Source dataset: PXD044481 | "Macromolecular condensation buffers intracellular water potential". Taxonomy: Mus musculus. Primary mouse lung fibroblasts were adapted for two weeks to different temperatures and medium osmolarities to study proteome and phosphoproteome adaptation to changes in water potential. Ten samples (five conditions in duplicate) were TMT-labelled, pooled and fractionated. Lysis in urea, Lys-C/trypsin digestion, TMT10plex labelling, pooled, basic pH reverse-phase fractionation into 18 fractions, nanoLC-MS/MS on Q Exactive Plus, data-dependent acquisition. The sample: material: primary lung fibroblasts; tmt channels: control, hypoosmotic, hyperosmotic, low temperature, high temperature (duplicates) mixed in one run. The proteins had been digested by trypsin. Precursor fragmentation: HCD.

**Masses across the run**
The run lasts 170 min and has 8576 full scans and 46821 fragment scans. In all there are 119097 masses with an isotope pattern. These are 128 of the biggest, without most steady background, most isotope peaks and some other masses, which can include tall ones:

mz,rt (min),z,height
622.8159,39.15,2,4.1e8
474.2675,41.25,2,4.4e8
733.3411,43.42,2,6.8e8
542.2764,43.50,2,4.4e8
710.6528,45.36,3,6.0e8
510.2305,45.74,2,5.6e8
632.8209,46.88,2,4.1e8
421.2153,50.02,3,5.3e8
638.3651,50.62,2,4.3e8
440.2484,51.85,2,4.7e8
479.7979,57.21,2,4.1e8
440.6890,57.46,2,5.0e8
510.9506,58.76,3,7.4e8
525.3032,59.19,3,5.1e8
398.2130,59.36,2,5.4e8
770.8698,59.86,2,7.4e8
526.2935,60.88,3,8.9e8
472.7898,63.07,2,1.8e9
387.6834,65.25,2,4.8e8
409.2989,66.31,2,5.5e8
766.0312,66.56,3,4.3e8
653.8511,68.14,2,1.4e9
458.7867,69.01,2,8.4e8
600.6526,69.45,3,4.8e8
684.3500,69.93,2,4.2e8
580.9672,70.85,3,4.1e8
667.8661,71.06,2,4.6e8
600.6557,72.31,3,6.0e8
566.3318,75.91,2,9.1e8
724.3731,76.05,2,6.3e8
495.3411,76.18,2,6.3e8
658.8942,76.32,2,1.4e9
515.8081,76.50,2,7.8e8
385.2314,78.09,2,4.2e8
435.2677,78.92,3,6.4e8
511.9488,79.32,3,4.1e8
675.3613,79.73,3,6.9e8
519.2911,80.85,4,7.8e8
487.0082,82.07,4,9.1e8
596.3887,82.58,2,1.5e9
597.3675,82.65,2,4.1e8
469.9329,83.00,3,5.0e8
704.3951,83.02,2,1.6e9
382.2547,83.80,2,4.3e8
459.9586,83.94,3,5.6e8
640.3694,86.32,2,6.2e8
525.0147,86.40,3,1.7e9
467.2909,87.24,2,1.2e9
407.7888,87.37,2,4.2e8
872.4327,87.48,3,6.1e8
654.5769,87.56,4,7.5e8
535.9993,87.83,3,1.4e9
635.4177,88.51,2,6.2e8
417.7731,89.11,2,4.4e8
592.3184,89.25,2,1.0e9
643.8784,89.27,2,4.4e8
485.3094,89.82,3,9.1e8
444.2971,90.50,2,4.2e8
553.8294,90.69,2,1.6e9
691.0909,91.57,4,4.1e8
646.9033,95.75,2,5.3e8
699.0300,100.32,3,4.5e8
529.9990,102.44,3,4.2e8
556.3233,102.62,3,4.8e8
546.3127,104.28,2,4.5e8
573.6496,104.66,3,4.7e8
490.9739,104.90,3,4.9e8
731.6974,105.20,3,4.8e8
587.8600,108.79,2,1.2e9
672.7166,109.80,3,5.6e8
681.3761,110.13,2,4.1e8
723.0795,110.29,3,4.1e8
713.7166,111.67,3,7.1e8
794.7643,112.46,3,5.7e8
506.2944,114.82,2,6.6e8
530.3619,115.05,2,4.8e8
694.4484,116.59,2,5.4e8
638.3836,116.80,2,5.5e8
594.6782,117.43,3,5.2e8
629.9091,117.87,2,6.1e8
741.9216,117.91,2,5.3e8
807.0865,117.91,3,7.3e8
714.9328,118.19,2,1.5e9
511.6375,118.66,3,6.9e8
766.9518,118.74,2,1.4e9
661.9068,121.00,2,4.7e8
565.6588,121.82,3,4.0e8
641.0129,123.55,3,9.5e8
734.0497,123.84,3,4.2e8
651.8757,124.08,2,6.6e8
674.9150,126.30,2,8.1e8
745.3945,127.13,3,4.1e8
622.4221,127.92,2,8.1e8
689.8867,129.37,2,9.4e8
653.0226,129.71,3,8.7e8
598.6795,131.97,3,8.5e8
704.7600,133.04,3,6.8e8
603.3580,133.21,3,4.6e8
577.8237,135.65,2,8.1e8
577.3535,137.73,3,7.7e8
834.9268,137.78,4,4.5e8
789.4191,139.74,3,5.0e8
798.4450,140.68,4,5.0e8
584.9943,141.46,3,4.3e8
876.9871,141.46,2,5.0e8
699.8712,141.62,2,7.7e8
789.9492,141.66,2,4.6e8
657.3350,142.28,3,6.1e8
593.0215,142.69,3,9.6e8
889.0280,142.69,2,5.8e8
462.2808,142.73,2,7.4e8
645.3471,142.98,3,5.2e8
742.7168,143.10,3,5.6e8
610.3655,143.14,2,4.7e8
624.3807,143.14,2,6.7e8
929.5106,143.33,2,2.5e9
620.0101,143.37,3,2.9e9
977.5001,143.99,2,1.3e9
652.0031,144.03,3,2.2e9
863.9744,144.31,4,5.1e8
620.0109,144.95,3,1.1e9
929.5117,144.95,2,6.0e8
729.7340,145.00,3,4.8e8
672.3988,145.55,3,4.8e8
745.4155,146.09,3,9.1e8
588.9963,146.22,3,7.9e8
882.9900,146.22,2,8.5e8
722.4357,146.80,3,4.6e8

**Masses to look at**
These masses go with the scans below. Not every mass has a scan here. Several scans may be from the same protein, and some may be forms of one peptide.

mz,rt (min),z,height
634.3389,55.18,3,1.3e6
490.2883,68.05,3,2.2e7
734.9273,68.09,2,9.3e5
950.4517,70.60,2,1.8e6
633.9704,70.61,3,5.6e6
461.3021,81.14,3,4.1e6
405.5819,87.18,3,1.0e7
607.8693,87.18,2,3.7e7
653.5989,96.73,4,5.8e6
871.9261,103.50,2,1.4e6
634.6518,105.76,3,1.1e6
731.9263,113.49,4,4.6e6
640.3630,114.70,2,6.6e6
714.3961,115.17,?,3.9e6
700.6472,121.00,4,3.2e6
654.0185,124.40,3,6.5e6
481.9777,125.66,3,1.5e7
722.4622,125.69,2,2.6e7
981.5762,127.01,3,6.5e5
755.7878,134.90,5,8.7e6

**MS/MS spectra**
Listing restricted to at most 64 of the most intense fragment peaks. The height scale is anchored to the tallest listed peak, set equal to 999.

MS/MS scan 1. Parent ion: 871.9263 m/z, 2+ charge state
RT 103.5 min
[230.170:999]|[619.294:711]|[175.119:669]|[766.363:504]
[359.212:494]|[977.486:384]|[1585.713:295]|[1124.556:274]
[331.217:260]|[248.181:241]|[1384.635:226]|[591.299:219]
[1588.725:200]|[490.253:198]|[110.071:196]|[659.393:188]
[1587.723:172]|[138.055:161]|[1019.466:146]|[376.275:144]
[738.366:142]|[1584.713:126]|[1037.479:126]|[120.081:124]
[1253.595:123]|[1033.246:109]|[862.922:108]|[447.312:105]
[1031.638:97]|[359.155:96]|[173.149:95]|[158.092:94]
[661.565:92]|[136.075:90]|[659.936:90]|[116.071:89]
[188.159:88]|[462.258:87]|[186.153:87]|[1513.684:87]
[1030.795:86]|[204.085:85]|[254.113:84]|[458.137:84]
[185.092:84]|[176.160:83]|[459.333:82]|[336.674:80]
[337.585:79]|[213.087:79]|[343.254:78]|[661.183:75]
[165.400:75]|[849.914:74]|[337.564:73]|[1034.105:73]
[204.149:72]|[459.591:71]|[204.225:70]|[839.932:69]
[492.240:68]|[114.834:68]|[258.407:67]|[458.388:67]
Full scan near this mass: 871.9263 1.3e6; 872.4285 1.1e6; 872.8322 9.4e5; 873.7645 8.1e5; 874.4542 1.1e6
Ranking:
1. (tmt)-EMEFPSSLTSTER 0.99
Source protein: 3'-5' RNA helicase YTHDC2 (Ythdc2, B2RR83)
Annotation: [(175.119, "y1"), (492.240, "y4"), (977.486, "y9"), (1124.556, "y10"), (1253.595, "y11"), (1384.635, "y12"), (359.212, "b1"), (490.253, "b2"), (619.294, "b3"), (766.363, "b4"), (1037.479, "b7"), (158.092, "y1-NH3"), (1019.466, "b7-H2O"), (331.217, "a1"), (462.258, "a2"), (591.299, "a3"), (738.366, "a4"), (862.922, "parent-H2O 2+"), (185.092, "internal-PS"), (120.081, "imm(F)"), (230.170, "cleaved tag")]

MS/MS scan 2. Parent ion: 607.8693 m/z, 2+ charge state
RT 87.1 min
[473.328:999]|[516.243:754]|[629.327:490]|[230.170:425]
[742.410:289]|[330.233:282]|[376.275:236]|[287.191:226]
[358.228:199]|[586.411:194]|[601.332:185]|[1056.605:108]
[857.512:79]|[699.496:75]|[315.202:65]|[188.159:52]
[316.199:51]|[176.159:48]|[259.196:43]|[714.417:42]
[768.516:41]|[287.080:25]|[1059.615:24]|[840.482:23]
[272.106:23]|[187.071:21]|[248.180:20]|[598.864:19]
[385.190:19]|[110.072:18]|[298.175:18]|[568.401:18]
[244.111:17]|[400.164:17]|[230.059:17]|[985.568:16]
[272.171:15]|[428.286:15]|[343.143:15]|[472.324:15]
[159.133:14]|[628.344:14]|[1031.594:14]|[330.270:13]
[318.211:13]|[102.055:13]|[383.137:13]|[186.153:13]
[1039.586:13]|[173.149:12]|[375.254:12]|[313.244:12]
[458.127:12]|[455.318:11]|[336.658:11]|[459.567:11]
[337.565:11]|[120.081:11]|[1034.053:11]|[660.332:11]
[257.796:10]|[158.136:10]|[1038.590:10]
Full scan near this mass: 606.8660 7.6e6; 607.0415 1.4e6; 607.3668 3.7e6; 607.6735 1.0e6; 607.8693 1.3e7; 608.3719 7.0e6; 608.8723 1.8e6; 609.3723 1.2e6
Ranking:
1. ERTELLPK(tmt) 0.90
Source protein: 3'-5' RNA helicase YTHDC2 (Ythdc2, B2RR83)
Annotation: [(376.275, "y1"), (473.328, "y2"), (586.411, "y3"), (699.496, "y4"), (516.243, "b4"), (629.327, "b5"), (742.410, "b6"), (455.318, "y2-H2O"), (568.401, "y3-H2O"), (102.055, "a1"), (601.332, "a5"), (714.417, "a6"), (598.864, "parent-H2O 2+"), (230.170, "cleaved tag")]

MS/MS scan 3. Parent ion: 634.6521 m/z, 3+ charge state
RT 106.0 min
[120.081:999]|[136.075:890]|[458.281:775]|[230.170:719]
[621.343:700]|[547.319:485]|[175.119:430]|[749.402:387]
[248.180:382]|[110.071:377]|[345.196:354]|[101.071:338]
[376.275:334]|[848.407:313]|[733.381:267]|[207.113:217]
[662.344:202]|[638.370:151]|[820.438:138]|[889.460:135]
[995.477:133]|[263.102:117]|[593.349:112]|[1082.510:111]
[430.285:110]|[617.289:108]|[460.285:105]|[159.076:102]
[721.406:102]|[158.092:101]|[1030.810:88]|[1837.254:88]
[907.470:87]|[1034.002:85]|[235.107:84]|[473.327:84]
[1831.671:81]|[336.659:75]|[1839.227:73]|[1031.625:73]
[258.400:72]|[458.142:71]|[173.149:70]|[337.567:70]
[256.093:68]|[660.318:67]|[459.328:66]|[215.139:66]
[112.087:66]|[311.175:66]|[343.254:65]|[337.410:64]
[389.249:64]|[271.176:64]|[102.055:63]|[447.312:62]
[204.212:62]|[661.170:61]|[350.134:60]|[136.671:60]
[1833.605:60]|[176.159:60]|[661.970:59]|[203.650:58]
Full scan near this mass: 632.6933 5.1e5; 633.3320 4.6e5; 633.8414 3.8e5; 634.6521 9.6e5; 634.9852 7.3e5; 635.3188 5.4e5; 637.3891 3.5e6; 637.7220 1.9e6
Ranking:
1. (tmt)-DLYQASFDADSATLR 0.99
Source protein: Integrator complex subunit 7 (Ints7, Q7TQK1)
Annotation: [(175.119, "y1"), (389.249, "y3"), (460.285, "y4"), (547.319, "y5"), (662.344, "y6"), (733.381, "y7"), (848.407, "y8"), (995.477, "y9"), (1082.510, "y10"), (345.196, "b1"), (458.281, "b2"), (621.343, "b3"), (749.402, "b4"), (820.438, "b5"), (907.470, "b6"), (158.092, "y1-NH3"), (271.176, "y2-NH3"), (889.460, "b6-H2O"), (430.285, "a2"), (593.349, "a3"), (721.406, "a4"), (159.076, "internal-AS"), (207.113, "internal-SF-CO"), (215.139, "internal-TL"), (235.107, "internal-SF"), (263.102, "internal-FD"), (350.134, "internal-SFD"), (101.071, "imm(Q)"), (112.087, "imm(R-NH3)"), (120.081, "imm(F)"), (136.075, "imm(Y)"), (230.170, "cleaved tag")]

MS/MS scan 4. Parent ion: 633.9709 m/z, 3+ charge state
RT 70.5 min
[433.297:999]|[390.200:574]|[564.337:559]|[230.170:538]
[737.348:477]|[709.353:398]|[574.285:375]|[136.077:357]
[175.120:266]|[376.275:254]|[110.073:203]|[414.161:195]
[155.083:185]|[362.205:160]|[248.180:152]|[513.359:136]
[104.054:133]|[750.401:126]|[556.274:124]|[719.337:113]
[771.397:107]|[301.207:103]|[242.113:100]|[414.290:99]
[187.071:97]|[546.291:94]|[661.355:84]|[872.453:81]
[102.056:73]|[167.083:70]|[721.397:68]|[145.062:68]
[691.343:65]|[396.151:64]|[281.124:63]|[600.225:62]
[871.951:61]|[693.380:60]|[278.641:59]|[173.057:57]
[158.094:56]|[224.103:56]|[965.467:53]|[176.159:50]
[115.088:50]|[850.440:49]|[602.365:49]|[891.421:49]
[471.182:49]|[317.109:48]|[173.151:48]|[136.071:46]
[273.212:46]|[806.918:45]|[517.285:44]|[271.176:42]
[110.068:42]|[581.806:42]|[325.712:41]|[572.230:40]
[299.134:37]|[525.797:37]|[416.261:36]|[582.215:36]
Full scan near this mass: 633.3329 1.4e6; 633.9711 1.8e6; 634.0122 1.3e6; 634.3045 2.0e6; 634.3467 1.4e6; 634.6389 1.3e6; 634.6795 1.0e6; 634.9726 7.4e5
Ranking:
1. (tmt)-C(cam)PSYPGSGDGEMGK(tmt) 0.99
Source protein: GDP-mannose 4,6 dehydratase (Gmds, Q8K0C9)
Annotation: [(376.275, "y1"), (433.297, "y2"), (564.337, "y3"), (693.380, "y4"), (750.401, "y5"), (390.200, "b1"), (574.285, "b3"), (737.348, "b4"), (891.421, "b6"), (556.274, "b3-H2O"), (719.337, "b4-H2O"), (362.205, "a1"), (546.291, "a3"), (709.353, "a4"), (145.062, "internal-GS"), (155.083, "internal-PG"), (173.057, "internal-GD"), (187.071, "internal-GE"), (224.103, "internal-PGS-H2O"), (242.113, "internal-PGS"), (299.134, "internal-PGSG"), (317.109, "internal-GSGD"), (414.161, "internal-PGSGD"), (471.182, "internal-PGSGDG"), (102.056, "imm(E)"), (104.054, "imm(M)"), (136.077, "imm(Y)"), (230.170, "cleaved tag")]
Looks chimeric with: (tmt)-ALVHERDEAAYGALR/3 at m/z 634.01, with y1 175.120, b2 414.290, y4 416.261, b3 513.359, y7 721.397, y8 850.440, y9 965.467

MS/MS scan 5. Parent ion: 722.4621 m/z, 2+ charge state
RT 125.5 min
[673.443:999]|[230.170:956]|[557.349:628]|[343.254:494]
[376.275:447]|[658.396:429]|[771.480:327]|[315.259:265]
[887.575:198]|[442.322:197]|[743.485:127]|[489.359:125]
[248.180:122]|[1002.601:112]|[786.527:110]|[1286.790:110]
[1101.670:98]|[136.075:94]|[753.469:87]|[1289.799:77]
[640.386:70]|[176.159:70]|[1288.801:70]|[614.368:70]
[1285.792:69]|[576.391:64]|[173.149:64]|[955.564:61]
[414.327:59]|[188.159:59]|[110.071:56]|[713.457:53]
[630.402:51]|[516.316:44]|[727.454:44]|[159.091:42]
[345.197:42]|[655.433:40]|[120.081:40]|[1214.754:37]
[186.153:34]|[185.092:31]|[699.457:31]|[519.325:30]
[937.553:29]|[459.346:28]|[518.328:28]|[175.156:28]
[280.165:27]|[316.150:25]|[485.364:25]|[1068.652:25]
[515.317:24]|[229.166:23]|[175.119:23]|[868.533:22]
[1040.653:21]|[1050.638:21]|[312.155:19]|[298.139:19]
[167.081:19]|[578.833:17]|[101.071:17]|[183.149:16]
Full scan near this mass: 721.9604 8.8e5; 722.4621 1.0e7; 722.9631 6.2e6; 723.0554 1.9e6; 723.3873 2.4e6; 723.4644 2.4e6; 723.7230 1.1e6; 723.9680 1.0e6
Ranking:
1. (tmt)-LVDTLPSIK(tmt) 0.99
Source protein: Carbonic anhydrase 5B, mitochondrial (Ca5b, Q9QZA0)
Annotation: [(376.275, "y1"), (489.359, "y2"), (576.391, "y3"), (673.443, "y4"), (786.527, "y5"), (887.575, "y6"), (1002.601, "y7"), (1101.670, "y8"), (343.254, "b1"), (442.322, "b2"), (557.349, "b3"), (658.396, "b4"), (771.480, "b5"), (868.533, "b6"), (955.564, "b7"), (1068.652, "b8"), (655.433, "y4-H2O"), (640.386, "b4-H2O"), (753.469, "b5-H2O"), (937.553, "b7-H2O"), (1050.638, "b8-H2O"), (315.259, "a1"), (414.327, "a2"), (630.402, "a4"), (743.485, "a5"), (1040.653, "a8"), (713.457, "parent-H2O 2+"), (167.081, "internal-PS-H2O"), (185.092, "internal-PS"), (298.139, "internal-VDT-H2O"), (316.150, "internal-VDT"), (230.170, "cleaved tag")]

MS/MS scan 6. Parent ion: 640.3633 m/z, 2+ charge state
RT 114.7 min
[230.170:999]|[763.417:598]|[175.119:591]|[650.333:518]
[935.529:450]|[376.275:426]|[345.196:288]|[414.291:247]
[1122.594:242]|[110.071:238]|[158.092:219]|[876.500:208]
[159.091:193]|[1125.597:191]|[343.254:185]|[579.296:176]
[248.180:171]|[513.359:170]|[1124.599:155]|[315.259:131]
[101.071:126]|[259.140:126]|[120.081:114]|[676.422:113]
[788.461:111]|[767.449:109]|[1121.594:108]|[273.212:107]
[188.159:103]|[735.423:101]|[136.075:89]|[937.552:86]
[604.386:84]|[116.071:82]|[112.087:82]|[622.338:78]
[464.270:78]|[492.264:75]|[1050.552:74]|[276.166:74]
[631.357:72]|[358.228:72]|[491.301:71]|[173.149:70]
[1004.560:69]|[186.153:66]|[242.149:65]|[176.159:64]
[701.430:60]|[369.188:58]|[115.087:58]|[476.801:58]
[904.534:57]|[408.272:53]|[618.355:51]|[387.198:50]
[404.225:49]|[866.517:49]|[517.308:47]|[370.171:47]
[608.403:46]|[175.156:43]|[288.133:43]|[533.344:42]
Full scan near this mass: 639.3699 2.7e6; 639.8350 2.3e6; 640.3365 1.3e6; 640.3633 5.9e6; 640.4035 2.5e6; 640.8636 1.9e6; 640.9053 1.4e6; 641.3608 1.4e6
Ranking:
1. (tmt)-DFSALLQTR 0.99
Source protein: Protein KHNYN (Khnyn, Q80U38)
Annotation: [(175.119, "y1"), (276.166, "y2"), (404.225, "y3"), (517.308, "y4"), (701.430, "y6"), (788.461, "y7"), (935.529, "y8"), (345.196, "b1"), (492.264, "b2"), (579.296, "b3"), (650.333, "b4"), (763.417, "b5"), (876.500, "b6"), (1004.560, "b7"), (158.092, "y1-NH3"), (259.140, "y2-NH3"), (387.198, "y3-NH3"), (464.270, "a2"), (622.338, "a4"), (735.423, "a5"), (631.357, "parent-H2O 2+"), (242.149, "internal-LQ"), (101.071, "imm(Q)"), (112.087, "imm(R-NH3)"), (120.081, "imm(F)"), (230.170, "cleaved tag")]

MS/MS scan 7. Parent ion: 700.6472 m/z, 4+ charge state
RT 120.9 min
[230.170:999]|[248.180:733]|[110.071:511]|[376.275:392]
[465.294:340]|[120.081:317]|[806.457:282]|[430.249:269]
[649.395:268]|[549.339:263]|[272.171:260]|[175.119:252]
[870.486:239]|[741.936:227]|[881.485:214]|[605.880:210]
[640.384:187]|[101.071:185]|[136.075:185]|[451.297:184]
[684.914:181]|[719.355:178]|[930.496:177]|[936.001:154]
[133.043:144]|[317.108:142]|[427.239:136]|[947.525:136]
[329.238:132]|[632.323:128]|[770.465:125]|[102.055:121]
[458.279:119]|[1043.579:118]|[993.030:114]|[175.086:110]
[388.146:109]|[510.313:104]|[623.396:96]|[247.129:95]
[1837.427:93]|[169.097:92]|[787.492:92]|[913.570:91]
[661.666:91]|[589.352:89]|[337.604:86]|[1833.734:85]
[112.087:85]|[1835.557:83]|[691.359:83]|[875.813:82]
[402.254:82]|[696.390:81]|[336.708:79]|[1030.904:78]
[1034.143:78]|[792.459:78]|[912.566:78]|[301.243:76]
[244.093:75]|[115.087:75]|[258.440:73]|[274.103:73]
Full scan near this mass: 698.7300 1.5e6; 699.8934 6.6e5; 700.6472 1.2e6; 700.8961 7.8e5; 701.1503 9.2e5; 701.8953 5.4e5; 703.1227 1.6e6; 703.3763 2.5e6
Ranking:
1. (tmt)-VENK(tmt)PALSANEQLC(cam)FLVRPR 0.99
Source protein: Vacuolar protein sorting-associated protein 33B (Vps33b, P59016)
Annotation: [(175.119, "y1"), (272.171, "y2"), (787.492, "y6"), (947.525, "y7"), (936.001, "y16 2+"), (329.238, "b1"), (458.279, "b2"), (465.294, "b4 2+"), (549.339, "b6 2+"), (605.880, "b7 2+"), (649.395, "b8 2+"), (684.914, "b9 2+"), (741.936, "b10 2+"), (806.457, "b11 2+"), (870.486, "b12 2+"), (510.313, "y4-NH3"), (623.396, "y5-NH3"), (770.465, "y6-NH3"), (930.496, "y7-NH3"), (1043.579, "y8-NH3"), (301.243, "a1"), (696.390, "parent-NH3 4+"), (169.097, "internal-PA"), (244.093, "internal-EN"), (101.071, "imm(Q)"), (102.055, "imm(E)"), (112.087, "imm(R-NH3)"), (120.081, "imm(F)"), (133.043, "imm(C(cam))"), (230.170, "cleaved tag")]

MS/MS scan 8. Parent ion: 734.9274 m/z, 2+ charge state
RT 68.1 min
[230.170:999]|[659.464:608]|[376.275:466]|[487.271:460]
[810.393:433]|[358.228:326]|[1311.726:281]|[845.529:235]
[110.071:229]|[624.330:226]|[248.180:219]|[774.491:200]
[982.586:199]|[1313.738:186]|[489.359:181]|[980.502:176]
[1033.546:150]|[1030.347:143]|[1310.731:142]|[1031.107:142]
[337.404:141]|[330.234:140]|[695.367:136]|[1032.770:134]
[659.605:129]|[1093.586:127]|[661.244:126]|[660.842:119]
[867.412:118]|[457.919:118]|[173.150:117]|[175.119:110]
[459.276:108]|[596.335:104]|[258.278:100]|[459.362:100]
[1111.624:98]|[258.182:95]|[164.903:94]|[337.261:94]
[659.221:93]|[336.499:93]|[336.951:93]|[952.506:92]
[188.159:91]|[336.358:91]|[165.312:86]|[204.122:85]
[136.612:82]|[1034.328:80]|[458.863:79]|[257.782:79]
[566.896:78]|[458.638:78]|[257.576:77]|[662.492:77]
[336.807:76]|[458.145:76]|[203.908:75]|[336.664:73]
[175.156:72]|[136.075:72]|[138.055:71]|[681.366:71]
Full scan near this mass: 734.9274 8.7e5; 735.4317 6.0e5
Ranking:
1. (tmt)-QEHADGLLK(tmt) 0.99
Source protein: Probable ATP-dependent RNA helicase DDX46 (Ddx46, Q569Z5)
Annotation: [(376.275, "y1"), (489.359, "y2"), (659.464, "y4"), (330.234, "y4 2+"), (774.491, "y5"), (845.529, "y6"), (982.586, "y7"), (1111.624, "y8"), (358.228, "b1"), (487.271, "b2"), (624.330, "b3"), (695.367, "b4"), (810.393, "b5"), (867.412, "b6"), (980.502, "b7"), (1093.586, "b8"), (459.276, "a2"), (596.335, "a3"), (952.506, "a7"), (110.071, "imm(H)"), (230.170, "cleaved tag")]

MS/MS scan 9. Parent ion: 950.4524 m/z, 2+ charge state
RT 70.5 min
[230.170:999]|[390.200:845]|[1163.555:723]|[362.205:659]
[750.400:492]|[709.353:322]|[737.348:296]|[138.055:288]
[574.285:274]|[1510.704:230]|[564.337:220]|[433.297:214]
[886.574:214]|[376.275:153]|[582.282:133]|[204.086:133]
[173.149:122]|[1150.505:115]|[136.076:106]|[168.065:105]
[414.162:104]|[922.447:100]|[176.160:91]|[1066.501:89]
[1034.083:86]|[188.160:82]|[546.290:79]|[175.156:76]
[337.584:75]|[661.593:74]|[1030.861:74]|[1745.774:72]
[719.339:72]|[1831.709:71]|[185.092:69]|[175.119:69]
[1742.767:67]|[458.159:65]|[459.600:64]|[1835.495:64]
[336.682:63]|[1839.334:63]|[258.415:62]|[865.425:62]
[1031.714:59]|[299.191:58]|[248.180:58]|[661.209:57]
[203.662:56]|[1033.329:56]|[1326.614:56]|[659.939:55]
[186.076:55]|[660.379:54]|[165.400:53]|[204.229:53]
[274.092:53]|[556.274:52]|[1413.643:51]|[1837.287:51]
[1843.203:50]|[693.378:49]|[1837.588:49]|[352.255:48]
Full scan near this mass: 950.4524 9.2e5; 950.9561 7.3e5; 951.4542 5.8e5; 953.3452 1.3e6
Same neutral mass as scan 4, at another charge and at about the same time. The peaks in common include that scan's b1, b3, b4, y1, y2, y3, y4 and y5.
Ranking:
1. (tmt)-C(cam)PSYPGSGDGEMGK(tmt) 0.99
Source protein: GDP-mannose 4,6 dehydratase (Gmds, Q8K0C9)
Annotation: [(376.275, "y1"), (433.297, "y2"), (564.337, "y3"), (693.378, "y4"), (750.400, "y5"), (865.425, "y6"), (922.447, "y7"), (1066.501, "y9"), (1163.555, "y10"), (582.282, "y10 2+"), (1326.614, "y11"), (1413.643, "y12"), (1510.704, "y13"), (390.200, "b1"), (574.285, "b3"), (737.348, "b4"), (1150.505, "b9"), (556.274, "b3-H2O"), (719.339, "b4-H2O"), (362.205, "a1"), (546.290, "a3"), (709.353, "a4"), (185.092, "internal-PS"), (414.162, "internal-PGSGD"), (136.076, "imm(Y)"), (230.170, "cleaved tag")]

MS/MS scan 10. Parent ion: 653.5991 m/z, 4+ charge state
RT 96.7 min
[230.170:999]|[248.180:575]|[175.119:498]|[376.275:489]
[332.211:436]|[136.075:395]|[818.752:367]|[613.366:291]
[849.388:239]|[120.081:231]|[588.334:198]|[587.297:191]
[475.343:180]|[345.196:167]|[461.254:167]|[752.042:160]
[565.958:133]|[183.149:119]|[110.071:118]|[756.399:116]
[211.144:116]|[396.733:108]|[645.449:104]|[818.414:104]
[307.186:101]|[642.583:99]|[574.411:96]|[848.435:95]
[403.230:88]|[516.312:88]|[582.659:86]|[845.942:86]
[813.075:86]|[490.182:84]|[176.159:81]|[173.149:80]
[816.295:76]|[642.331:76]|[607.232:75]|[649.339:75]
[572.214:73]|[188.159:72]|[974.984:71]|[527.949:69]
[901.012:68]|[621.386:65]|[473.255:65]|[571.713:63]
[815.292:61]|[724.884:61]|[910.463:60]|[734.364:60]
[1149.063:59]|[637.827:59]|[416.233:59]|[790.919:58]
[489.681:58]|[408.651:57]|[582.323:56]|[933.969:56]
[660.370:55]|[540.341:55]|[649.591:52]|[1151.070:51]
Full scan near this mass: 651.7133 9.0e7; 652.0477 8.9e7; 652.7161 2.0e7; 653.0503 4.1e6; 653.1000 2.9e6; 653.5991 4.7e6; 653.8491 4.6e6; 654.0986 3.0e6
Ranking:
1. (tmt)-DAGNFDQNK(tmt)LEEEMRK(tmt) 0.99
Source protein: Probable ATP-dependent RNA helicase DDX46 (Ddx46, Q569Z5)
Annotation: [(376.275, "y1"), (332.211, "y3 2+"), (396.733, "y4 2+"), (461.254, "y5 2+"), (582.323, "y7 2+"), (588.334, "y10 3+"), (756.399, "y15 3+"), (345.196, "b1"), (416.233, "b2"), (473.255, "b3"), (587.297, "b4"), (734.364, "b5"), (849.388, "b6"), (724.884, "b9 2+"), (845.942, "b11 2+"), (910.463, "b12 2+"), (974.984, "b13 2+"), (649.339, "parent-NH3 4+"), (120.081, "imm(F)"), (230.170, "cleaved tag"), (649.591, "parent-NH3 4+ iso1")]

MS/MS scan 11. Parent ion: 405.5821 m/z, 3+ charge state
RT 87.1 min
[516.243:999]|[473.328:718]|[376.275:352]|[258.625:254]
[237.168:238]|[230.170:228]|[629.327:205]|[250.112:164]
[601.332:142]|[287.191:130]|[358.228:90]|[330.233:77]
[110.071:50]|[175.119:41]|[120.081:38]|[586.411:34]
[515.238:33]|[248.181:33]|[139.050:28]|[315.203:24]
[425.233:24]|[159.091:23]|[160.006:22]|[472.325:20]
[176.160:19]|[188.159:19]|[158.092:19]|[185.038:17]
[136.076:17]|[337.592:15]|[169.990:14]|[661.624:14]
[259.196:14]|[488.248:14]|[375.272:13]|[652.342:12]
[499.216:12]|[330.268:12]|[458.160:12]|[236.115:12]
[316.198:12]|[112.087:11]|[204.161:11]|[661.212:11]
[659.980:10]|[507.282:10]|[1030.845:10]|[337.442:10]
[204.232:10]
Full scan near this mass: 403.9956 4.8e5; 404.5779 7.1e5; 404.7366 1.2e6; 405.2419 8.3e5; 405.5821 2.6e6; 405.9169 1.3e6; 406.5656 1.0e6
Same neutral mass as scan 2, at another charge and at about the same time. Shared peaks include scan 2's b4, b5, y1, y2 and y3.
Ranking:
1. ERTELLPK(tmt) 0.85
Source protein: 3'-5' RNA helicase YTHDC2 (Ythdc2, B2RR83)
Annotation: [(376.275, "y1"), (473.328, "y2"), (237.168, "y2 2+"), (586.411, "y3"), (516.243, "b4"), (258.625, "b4 2+"), (629.327, "b5"), (499.216, "b4-NH3"), (250.112, "b4-NH3 2+"), (488.248, "a4"), (601.332, "a5"), (112.087, "imm(R-NH3)"), (230.170, "cleaved tag")]

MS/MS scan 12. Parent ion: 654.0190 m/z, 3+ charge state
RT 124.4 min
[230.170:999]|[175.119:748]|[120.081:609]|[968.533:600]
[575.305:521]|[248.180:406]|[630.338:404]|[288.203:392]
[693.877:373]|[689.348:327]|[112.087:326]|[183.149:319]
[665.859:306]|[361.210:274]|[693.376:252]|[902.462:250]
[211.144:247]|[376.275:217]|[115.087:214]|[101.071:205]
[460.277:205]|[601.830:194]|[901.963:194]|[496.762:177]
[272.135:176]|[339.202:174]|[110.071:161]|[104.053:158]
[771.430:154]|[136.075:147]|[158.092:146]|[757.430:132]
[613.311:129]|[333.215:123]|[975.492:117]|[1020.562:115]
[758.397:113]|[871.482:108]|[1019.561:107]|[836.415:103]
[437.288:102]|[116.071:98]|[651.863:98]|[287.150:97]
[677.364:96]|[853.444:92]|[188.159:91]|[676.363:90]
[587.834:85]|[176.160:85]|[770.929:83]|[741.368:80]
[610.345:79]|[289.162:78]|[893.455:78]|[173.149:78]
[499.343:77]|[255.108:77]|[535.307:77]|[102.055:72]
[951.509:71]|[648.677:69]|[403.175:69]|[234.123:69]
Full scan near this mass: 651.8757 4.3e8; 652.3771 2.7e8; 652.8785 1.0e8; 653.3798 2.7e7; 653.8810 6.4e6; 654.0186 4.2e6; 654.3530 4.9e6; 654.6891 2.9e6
Ranking:
1. (tmt)-MVDNFRPLQPLMNR 0.99
Source protein: Carbonic anhydrase 5B, mitochondrial (Ca5b, Q9QZA0)
Annotation: [(175.119, "y1"), (289.162, "y2"), (630.338, "y5"), (758.397, "y6"), (871.482, "y7"), (968.533, "y8"), (693.376, "y11 2+"), (361.210, "b1"), (460.277, "b2"), (575.305, "b3"), (689.348, "b4"), (836.415, "b5"), (496.762, "b6 2+"), (601.830, "b8 2+"), (665.859, "b9 2+"), (770.929, "b11 2+"), (158.092, "y1-NH3"), (272.135, "y2-NH3"), (403.175, "y3-NH3"), (613.311, "y5-NH3"), (741.368, "y6-NH3"), (951.509, "y8-NH3"), (975.492, "b6-NH3"), (333.215, "a1"), (183.149, "internal-PL-CO"), (211.144, "internal-PL"), (339.202, "internal-PLQ"), (101.071, "imm(Q)"), (104.053, "imm(M)"), (112.087, "imm(R-NH3)"), (120.081, "imm(F)"), (230.170, "cleaved tag"), (693.877, "y11 2+ iso1")]

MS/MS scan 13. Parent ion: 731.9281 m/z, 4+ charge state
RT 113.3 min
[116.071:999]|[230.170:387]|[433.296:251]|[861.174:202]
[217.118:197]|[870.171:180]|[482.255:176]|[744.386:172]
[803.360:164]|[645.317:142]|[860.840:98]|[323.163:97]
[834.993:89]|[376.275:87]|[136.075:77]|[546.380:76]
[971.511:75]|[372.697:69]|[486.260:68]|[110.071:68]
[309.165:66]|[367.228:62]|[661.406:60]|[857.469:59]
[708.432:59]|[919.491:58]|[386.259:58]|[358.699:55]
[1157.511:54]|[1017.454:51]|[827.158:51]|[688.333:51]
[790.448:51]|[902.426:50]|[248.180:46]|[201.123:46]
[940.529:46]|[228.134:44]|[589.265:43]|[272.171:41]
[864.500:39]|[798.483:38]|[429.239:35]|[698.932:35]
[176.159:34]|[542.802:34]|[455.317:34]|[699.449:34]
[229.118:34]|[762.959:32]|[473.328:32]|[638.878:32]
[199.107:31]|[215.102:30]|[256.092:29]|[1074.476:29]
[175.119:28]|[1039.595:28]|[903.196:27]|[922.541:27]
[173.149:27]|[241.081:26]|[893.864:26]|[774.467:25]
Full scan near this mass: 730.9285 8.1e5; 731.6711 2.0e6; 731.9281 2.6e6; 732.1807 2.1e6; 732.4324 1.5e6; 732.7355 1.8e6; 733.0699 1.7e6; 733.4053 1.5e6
Ranking:
1. (tmt)-HDYVLNIQVK(tmt)PK(tmt)PTASEVTP at M+1 0.99
Source protein: Carbonic anhydrase 5B, mitochondrial (Ca5b, Q9QZA0)
Annotation: [(116.071, "y1"), (217.118, "y2"), (367.228, "b1"), (482.255, "b2"), (645.317, "b3"), (323.163, "b3 2+"), (744.386, "b4"), (372.697, "b4 2+"), (857.469, "b5"), (429.239, "b5 2+"), (971.511, "b6"), (486.260, "b6 2+"), (542.802, "b7 2+"), (834.993, "b10 2+"), (708.432, "b12 3+"), (774.467, "b14 3+"), (827.158, "b16 3+"), (870.171, "b17 3+"), (903.196, "b18 3+"), (199.107, "y2-H2O"), (201.123, "internal-VT"), (228.134, "internal-LN"), (229.118, "internal-EV"), (455.317, "internal-K(tmt)P"), (110.071, "imm(H)"), (136.075, "imm(Y)"), (230.170, "cleaved tag")]

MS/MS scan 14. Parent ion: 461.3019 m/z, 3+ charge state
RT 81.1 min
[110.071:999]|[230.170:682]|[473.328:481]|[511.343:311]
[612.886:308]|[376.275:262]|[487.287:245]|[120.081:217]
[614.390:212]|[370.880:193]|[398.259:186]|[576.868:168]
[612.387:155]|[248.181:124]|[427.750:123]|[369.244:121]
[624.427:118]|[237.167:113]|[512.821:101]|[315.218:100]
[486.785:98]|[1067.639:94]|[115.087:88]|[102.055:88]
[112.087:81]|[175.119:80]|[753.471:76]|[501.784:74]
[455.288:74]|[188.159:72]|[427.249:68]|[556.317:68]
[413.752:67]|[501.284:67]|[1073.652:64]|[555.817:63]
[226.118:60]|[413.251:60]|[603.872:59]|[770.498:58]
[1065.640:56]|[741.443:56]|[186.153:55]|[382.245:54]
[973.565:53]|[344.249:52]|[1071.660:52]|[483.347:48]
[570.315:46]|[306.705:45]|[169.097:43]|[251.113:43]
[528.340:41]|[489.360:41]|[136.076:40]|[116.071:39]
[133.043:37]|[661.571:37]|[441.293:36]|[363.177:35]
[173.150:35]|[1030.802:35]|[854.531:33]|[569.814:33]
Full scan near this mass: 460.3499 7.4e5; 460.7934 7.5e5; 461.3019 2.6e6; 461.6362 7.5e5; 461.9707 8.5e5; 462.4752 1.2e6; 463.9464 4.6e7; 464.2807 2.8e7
Ranking:
1. (tmt)-PALLERPK(tmt) 0.99
Source protein: G protein pathway suppressor 2 (Gps2, Q921N8)
Annotation: [(376.275, "y1"), (473.328, "y2"), (237.167, "y2 2+"), (315.218, "y3 2+"), (528.340, "y7 2+"), (398.259, "b2"), (511.343, "b3"), (624.427, "b4"), (753.471, "b5"), (455.288, "b6 2+"), (306.705, "y3-NH3 2+"), (741.443, "y4-NH3"), (854.531, "y5-NH3"), (483.347, "a3"), (102.055, "imm(E)"), (112.087, "imm(R-NH3)"), (230.170, "cleaved tag")]

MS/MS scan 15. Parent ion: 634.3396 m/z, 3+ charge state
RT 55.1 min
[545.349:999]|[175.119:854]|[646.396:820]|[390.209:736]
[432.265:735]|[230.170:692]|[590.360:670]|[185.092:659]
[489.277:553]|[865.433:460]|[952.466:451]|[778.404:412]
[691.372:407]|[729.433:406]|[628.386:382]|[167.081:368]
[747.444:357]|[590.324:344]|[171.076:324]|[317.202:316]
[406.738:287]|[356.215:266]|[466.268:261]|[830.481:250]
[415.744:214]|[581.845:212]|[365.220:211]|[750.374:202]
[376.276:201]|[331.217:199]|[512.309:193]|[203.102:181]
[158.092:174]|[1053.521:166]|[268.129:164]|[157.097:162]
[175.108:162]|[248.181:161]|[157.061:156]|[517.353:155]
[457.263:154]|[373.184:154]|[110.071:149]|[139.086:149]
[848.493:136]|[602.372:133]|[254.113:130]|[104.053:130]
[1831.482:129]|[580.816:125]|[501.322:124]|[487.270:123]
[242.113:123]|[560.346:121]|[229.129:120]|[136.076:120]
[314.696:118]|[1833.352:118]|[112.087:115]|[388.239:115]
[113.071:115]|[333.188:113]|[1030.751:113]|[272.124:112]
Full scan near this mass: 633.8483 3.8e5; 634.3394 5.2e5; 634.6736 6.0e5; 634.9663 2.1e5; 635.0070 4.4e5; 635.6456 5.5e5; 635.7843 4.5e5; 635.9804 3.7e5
Ranking:
1. (tmt)-TTITTTTSSSTTVGSAR 0.99
Source protein: Myeloid-associated differentiation marker (Myadm, O35682)
Annotation: [(175.119, "y1"), (333.188, "y3"), (390.209, "y4"), (489.277, "y5"), (590.324, "y6"), (691.372, "y7"), (778.404, "y8"), (865.433, "y9"), (952.466, "y10"), (1053.521, "y11"), (331.217, "b1"), (432.265, "b2"), (545.349, "b3"), (646.396, "b4"), (747.444, "b5"), (848.493, "b6"), (158.092, "y1-NH3"), (229.129, "y2-NH3"), (373.184, "y4-NH3"), (628.386, "b4-H2O"), (729.433, "b5-H2O"), (830.481, "b6-H2O"), (517.353, "a3"), (157.097, "internal-VG"), (175.108, "internal-TT-CO"), (185.092, "internal-TT-H2O"), (203.102, "internal-TT"), (112.087, "imm(R-NH3)"), (230.170, "cleaved tag")]

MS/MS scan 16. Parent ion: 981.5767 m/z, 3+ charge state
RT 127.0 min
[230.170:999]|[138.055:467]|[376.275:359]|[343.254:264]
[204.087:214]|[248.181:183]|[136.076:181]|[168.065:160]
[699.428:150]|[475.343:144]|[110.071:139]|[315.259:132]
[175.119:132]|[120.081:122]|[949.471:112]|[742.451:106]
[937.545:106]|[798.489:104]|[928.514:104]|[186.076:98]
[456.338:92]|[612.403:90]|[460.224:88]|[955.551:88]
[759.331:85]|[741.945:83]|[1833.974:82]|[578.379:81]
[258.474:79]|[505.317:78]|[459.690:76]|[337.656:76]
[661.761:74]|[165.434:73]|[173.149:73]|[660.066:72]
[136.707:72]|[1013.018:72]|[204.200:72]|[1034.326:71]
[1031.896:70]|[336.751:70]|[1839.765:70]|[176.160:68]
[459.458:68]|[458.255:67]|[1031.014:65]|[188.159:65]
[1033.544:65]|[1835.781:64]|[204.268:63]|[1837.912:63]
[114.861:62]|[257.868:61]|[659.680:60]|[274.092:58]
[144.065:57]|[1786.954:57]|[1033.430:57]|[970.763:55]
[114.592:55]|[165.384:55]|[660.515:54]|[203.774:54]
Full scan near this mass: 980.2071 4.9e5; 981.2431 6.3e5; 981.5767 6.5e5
Ranking:
1. (tmt)-IINEVK(tmt)PTEIYNLGAQSHVK(tmt) at M+2 0.90
2. (tmt)-IINEVK(tmt)PTEIYN(deam)LGAQSHVK(tmt) at M+1 0.10
Source protein: GDP-mannose 4,6 dehydratase (Gmds, Q8K0C9)
Annotation, assuming the first: [(376.275, "y1"), (475.343, "y2"), (612.403, "y3"), (955.551, "y7"), (343.254, "b1"), (456.338, "b2"), (699.428, "b4"), (798.489, "b5"), (578.379, "b6 2+"), (741.945, "b9 2+"), (937.545, "y7-H2O"), (315.259, "a1"), (110.071, "imm(H)"), (136.076, "imm(Y)"), (230.170, "cleaved tag"), (742.451, "b9 2+ iso1")]

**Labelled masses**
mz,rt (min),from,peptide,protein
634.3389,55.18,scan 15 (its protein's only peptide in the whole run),(tmt)-TTITTTTSSSTTVGSAR,Myadm (rests on one peptide)
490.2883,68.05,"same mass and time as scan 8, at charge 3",(tmt)-QEHADGLLK(tmt),Ddx46
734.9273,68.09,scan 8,(tmt)-QEHADGLLK(tmt),Ddx46
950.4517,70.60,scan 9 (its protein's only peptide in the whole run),(tmt)-C(cam)PSYPGSGDGEMGK(tmt),Gmds (rests on one peptide)
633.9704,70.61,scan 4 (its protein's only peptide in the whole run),(tmt)-C(cam)PSYPGSGDGEMGK(tmt),Gmds (rests on one peptide)
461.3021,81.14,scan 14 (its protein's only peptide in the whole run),(tmt)-PALLERPK(tmt),Gps2 (rests on one peptide)
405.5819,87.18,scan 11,ERTELLPK(tmt),Ythdc2
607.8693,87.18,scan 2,ERTELLPK(tmt),Ythdc2
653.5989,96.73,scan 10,(tmt)-DAGNFDQNK(tmt)LEEEMRK(tmt),Ddx46
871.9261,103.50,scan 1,(tmt)-EMEFPSSLTSTER,Ythdc2
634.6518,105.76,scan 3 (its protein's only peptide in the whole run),(tmt)-DLYQASFDADSATLR,Ints7 (rests on one peptide)
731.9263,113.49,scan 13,(tmt)-HDYVLNIQVK(tmt)PK(tmt)PTASEVTP at M+1,Ca5b
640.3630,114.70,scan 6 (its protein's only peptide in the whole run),(tmt)-DFSALLQTR,Khnyn (rests on one peptide)
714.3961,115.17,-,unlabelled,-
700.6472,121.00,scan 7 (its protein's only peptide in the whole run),(tmt)-VENK(tmt)PALSANEQLC(cam)FLVRPR,Vps33b (rests on one peptide)
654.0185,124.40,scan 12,(tmt)-MVDNFRPLQPLMNR,Ca5b
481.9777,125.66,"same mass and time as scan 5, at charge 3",(tmt)-LVDTLPSIK(tmt),Ca5b
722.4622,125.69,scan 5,(tmt)-LVDTLPSIK(tmt),Ca5b
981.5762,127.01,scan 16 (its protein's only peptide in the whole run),(tmt)-IINEVK(tmt)PTEIYNLGAQSHVK(tmt) at M+2,Gmds (rests on one peptide)
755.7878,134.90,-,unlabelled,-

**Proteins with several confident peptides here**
- Scans 1, 2 and 11: 2 peptides of 3'-5' RNA helicase YTHDC2 (Ythdc2, B2RR83). These scans cover residues 78-90 and 155-162 of its 1445 residues.
- Scans 4, 9 and 16: 2 peptides of GDP-mannose 4,6 dehydratase (Gmds, Q8K0C9). These scans cover residues 8-21 and 96-115 of its 372 residues.
- Scans 5, 12 and 13: 3 peptides of Carbonic anhydrase 5B, mitochondrial (Ca5b, Q9QZA0). These scans cover residues 196-204, 277-290 and 298-317 of its 317 residues.
- Scans 8 and 10: 2 peptides of Probable ATP-dependent RNA helicase DDX46 (Ddx46, Q569Z5). These scans cover residues 147-162 and 629-637 of its 1032 residues.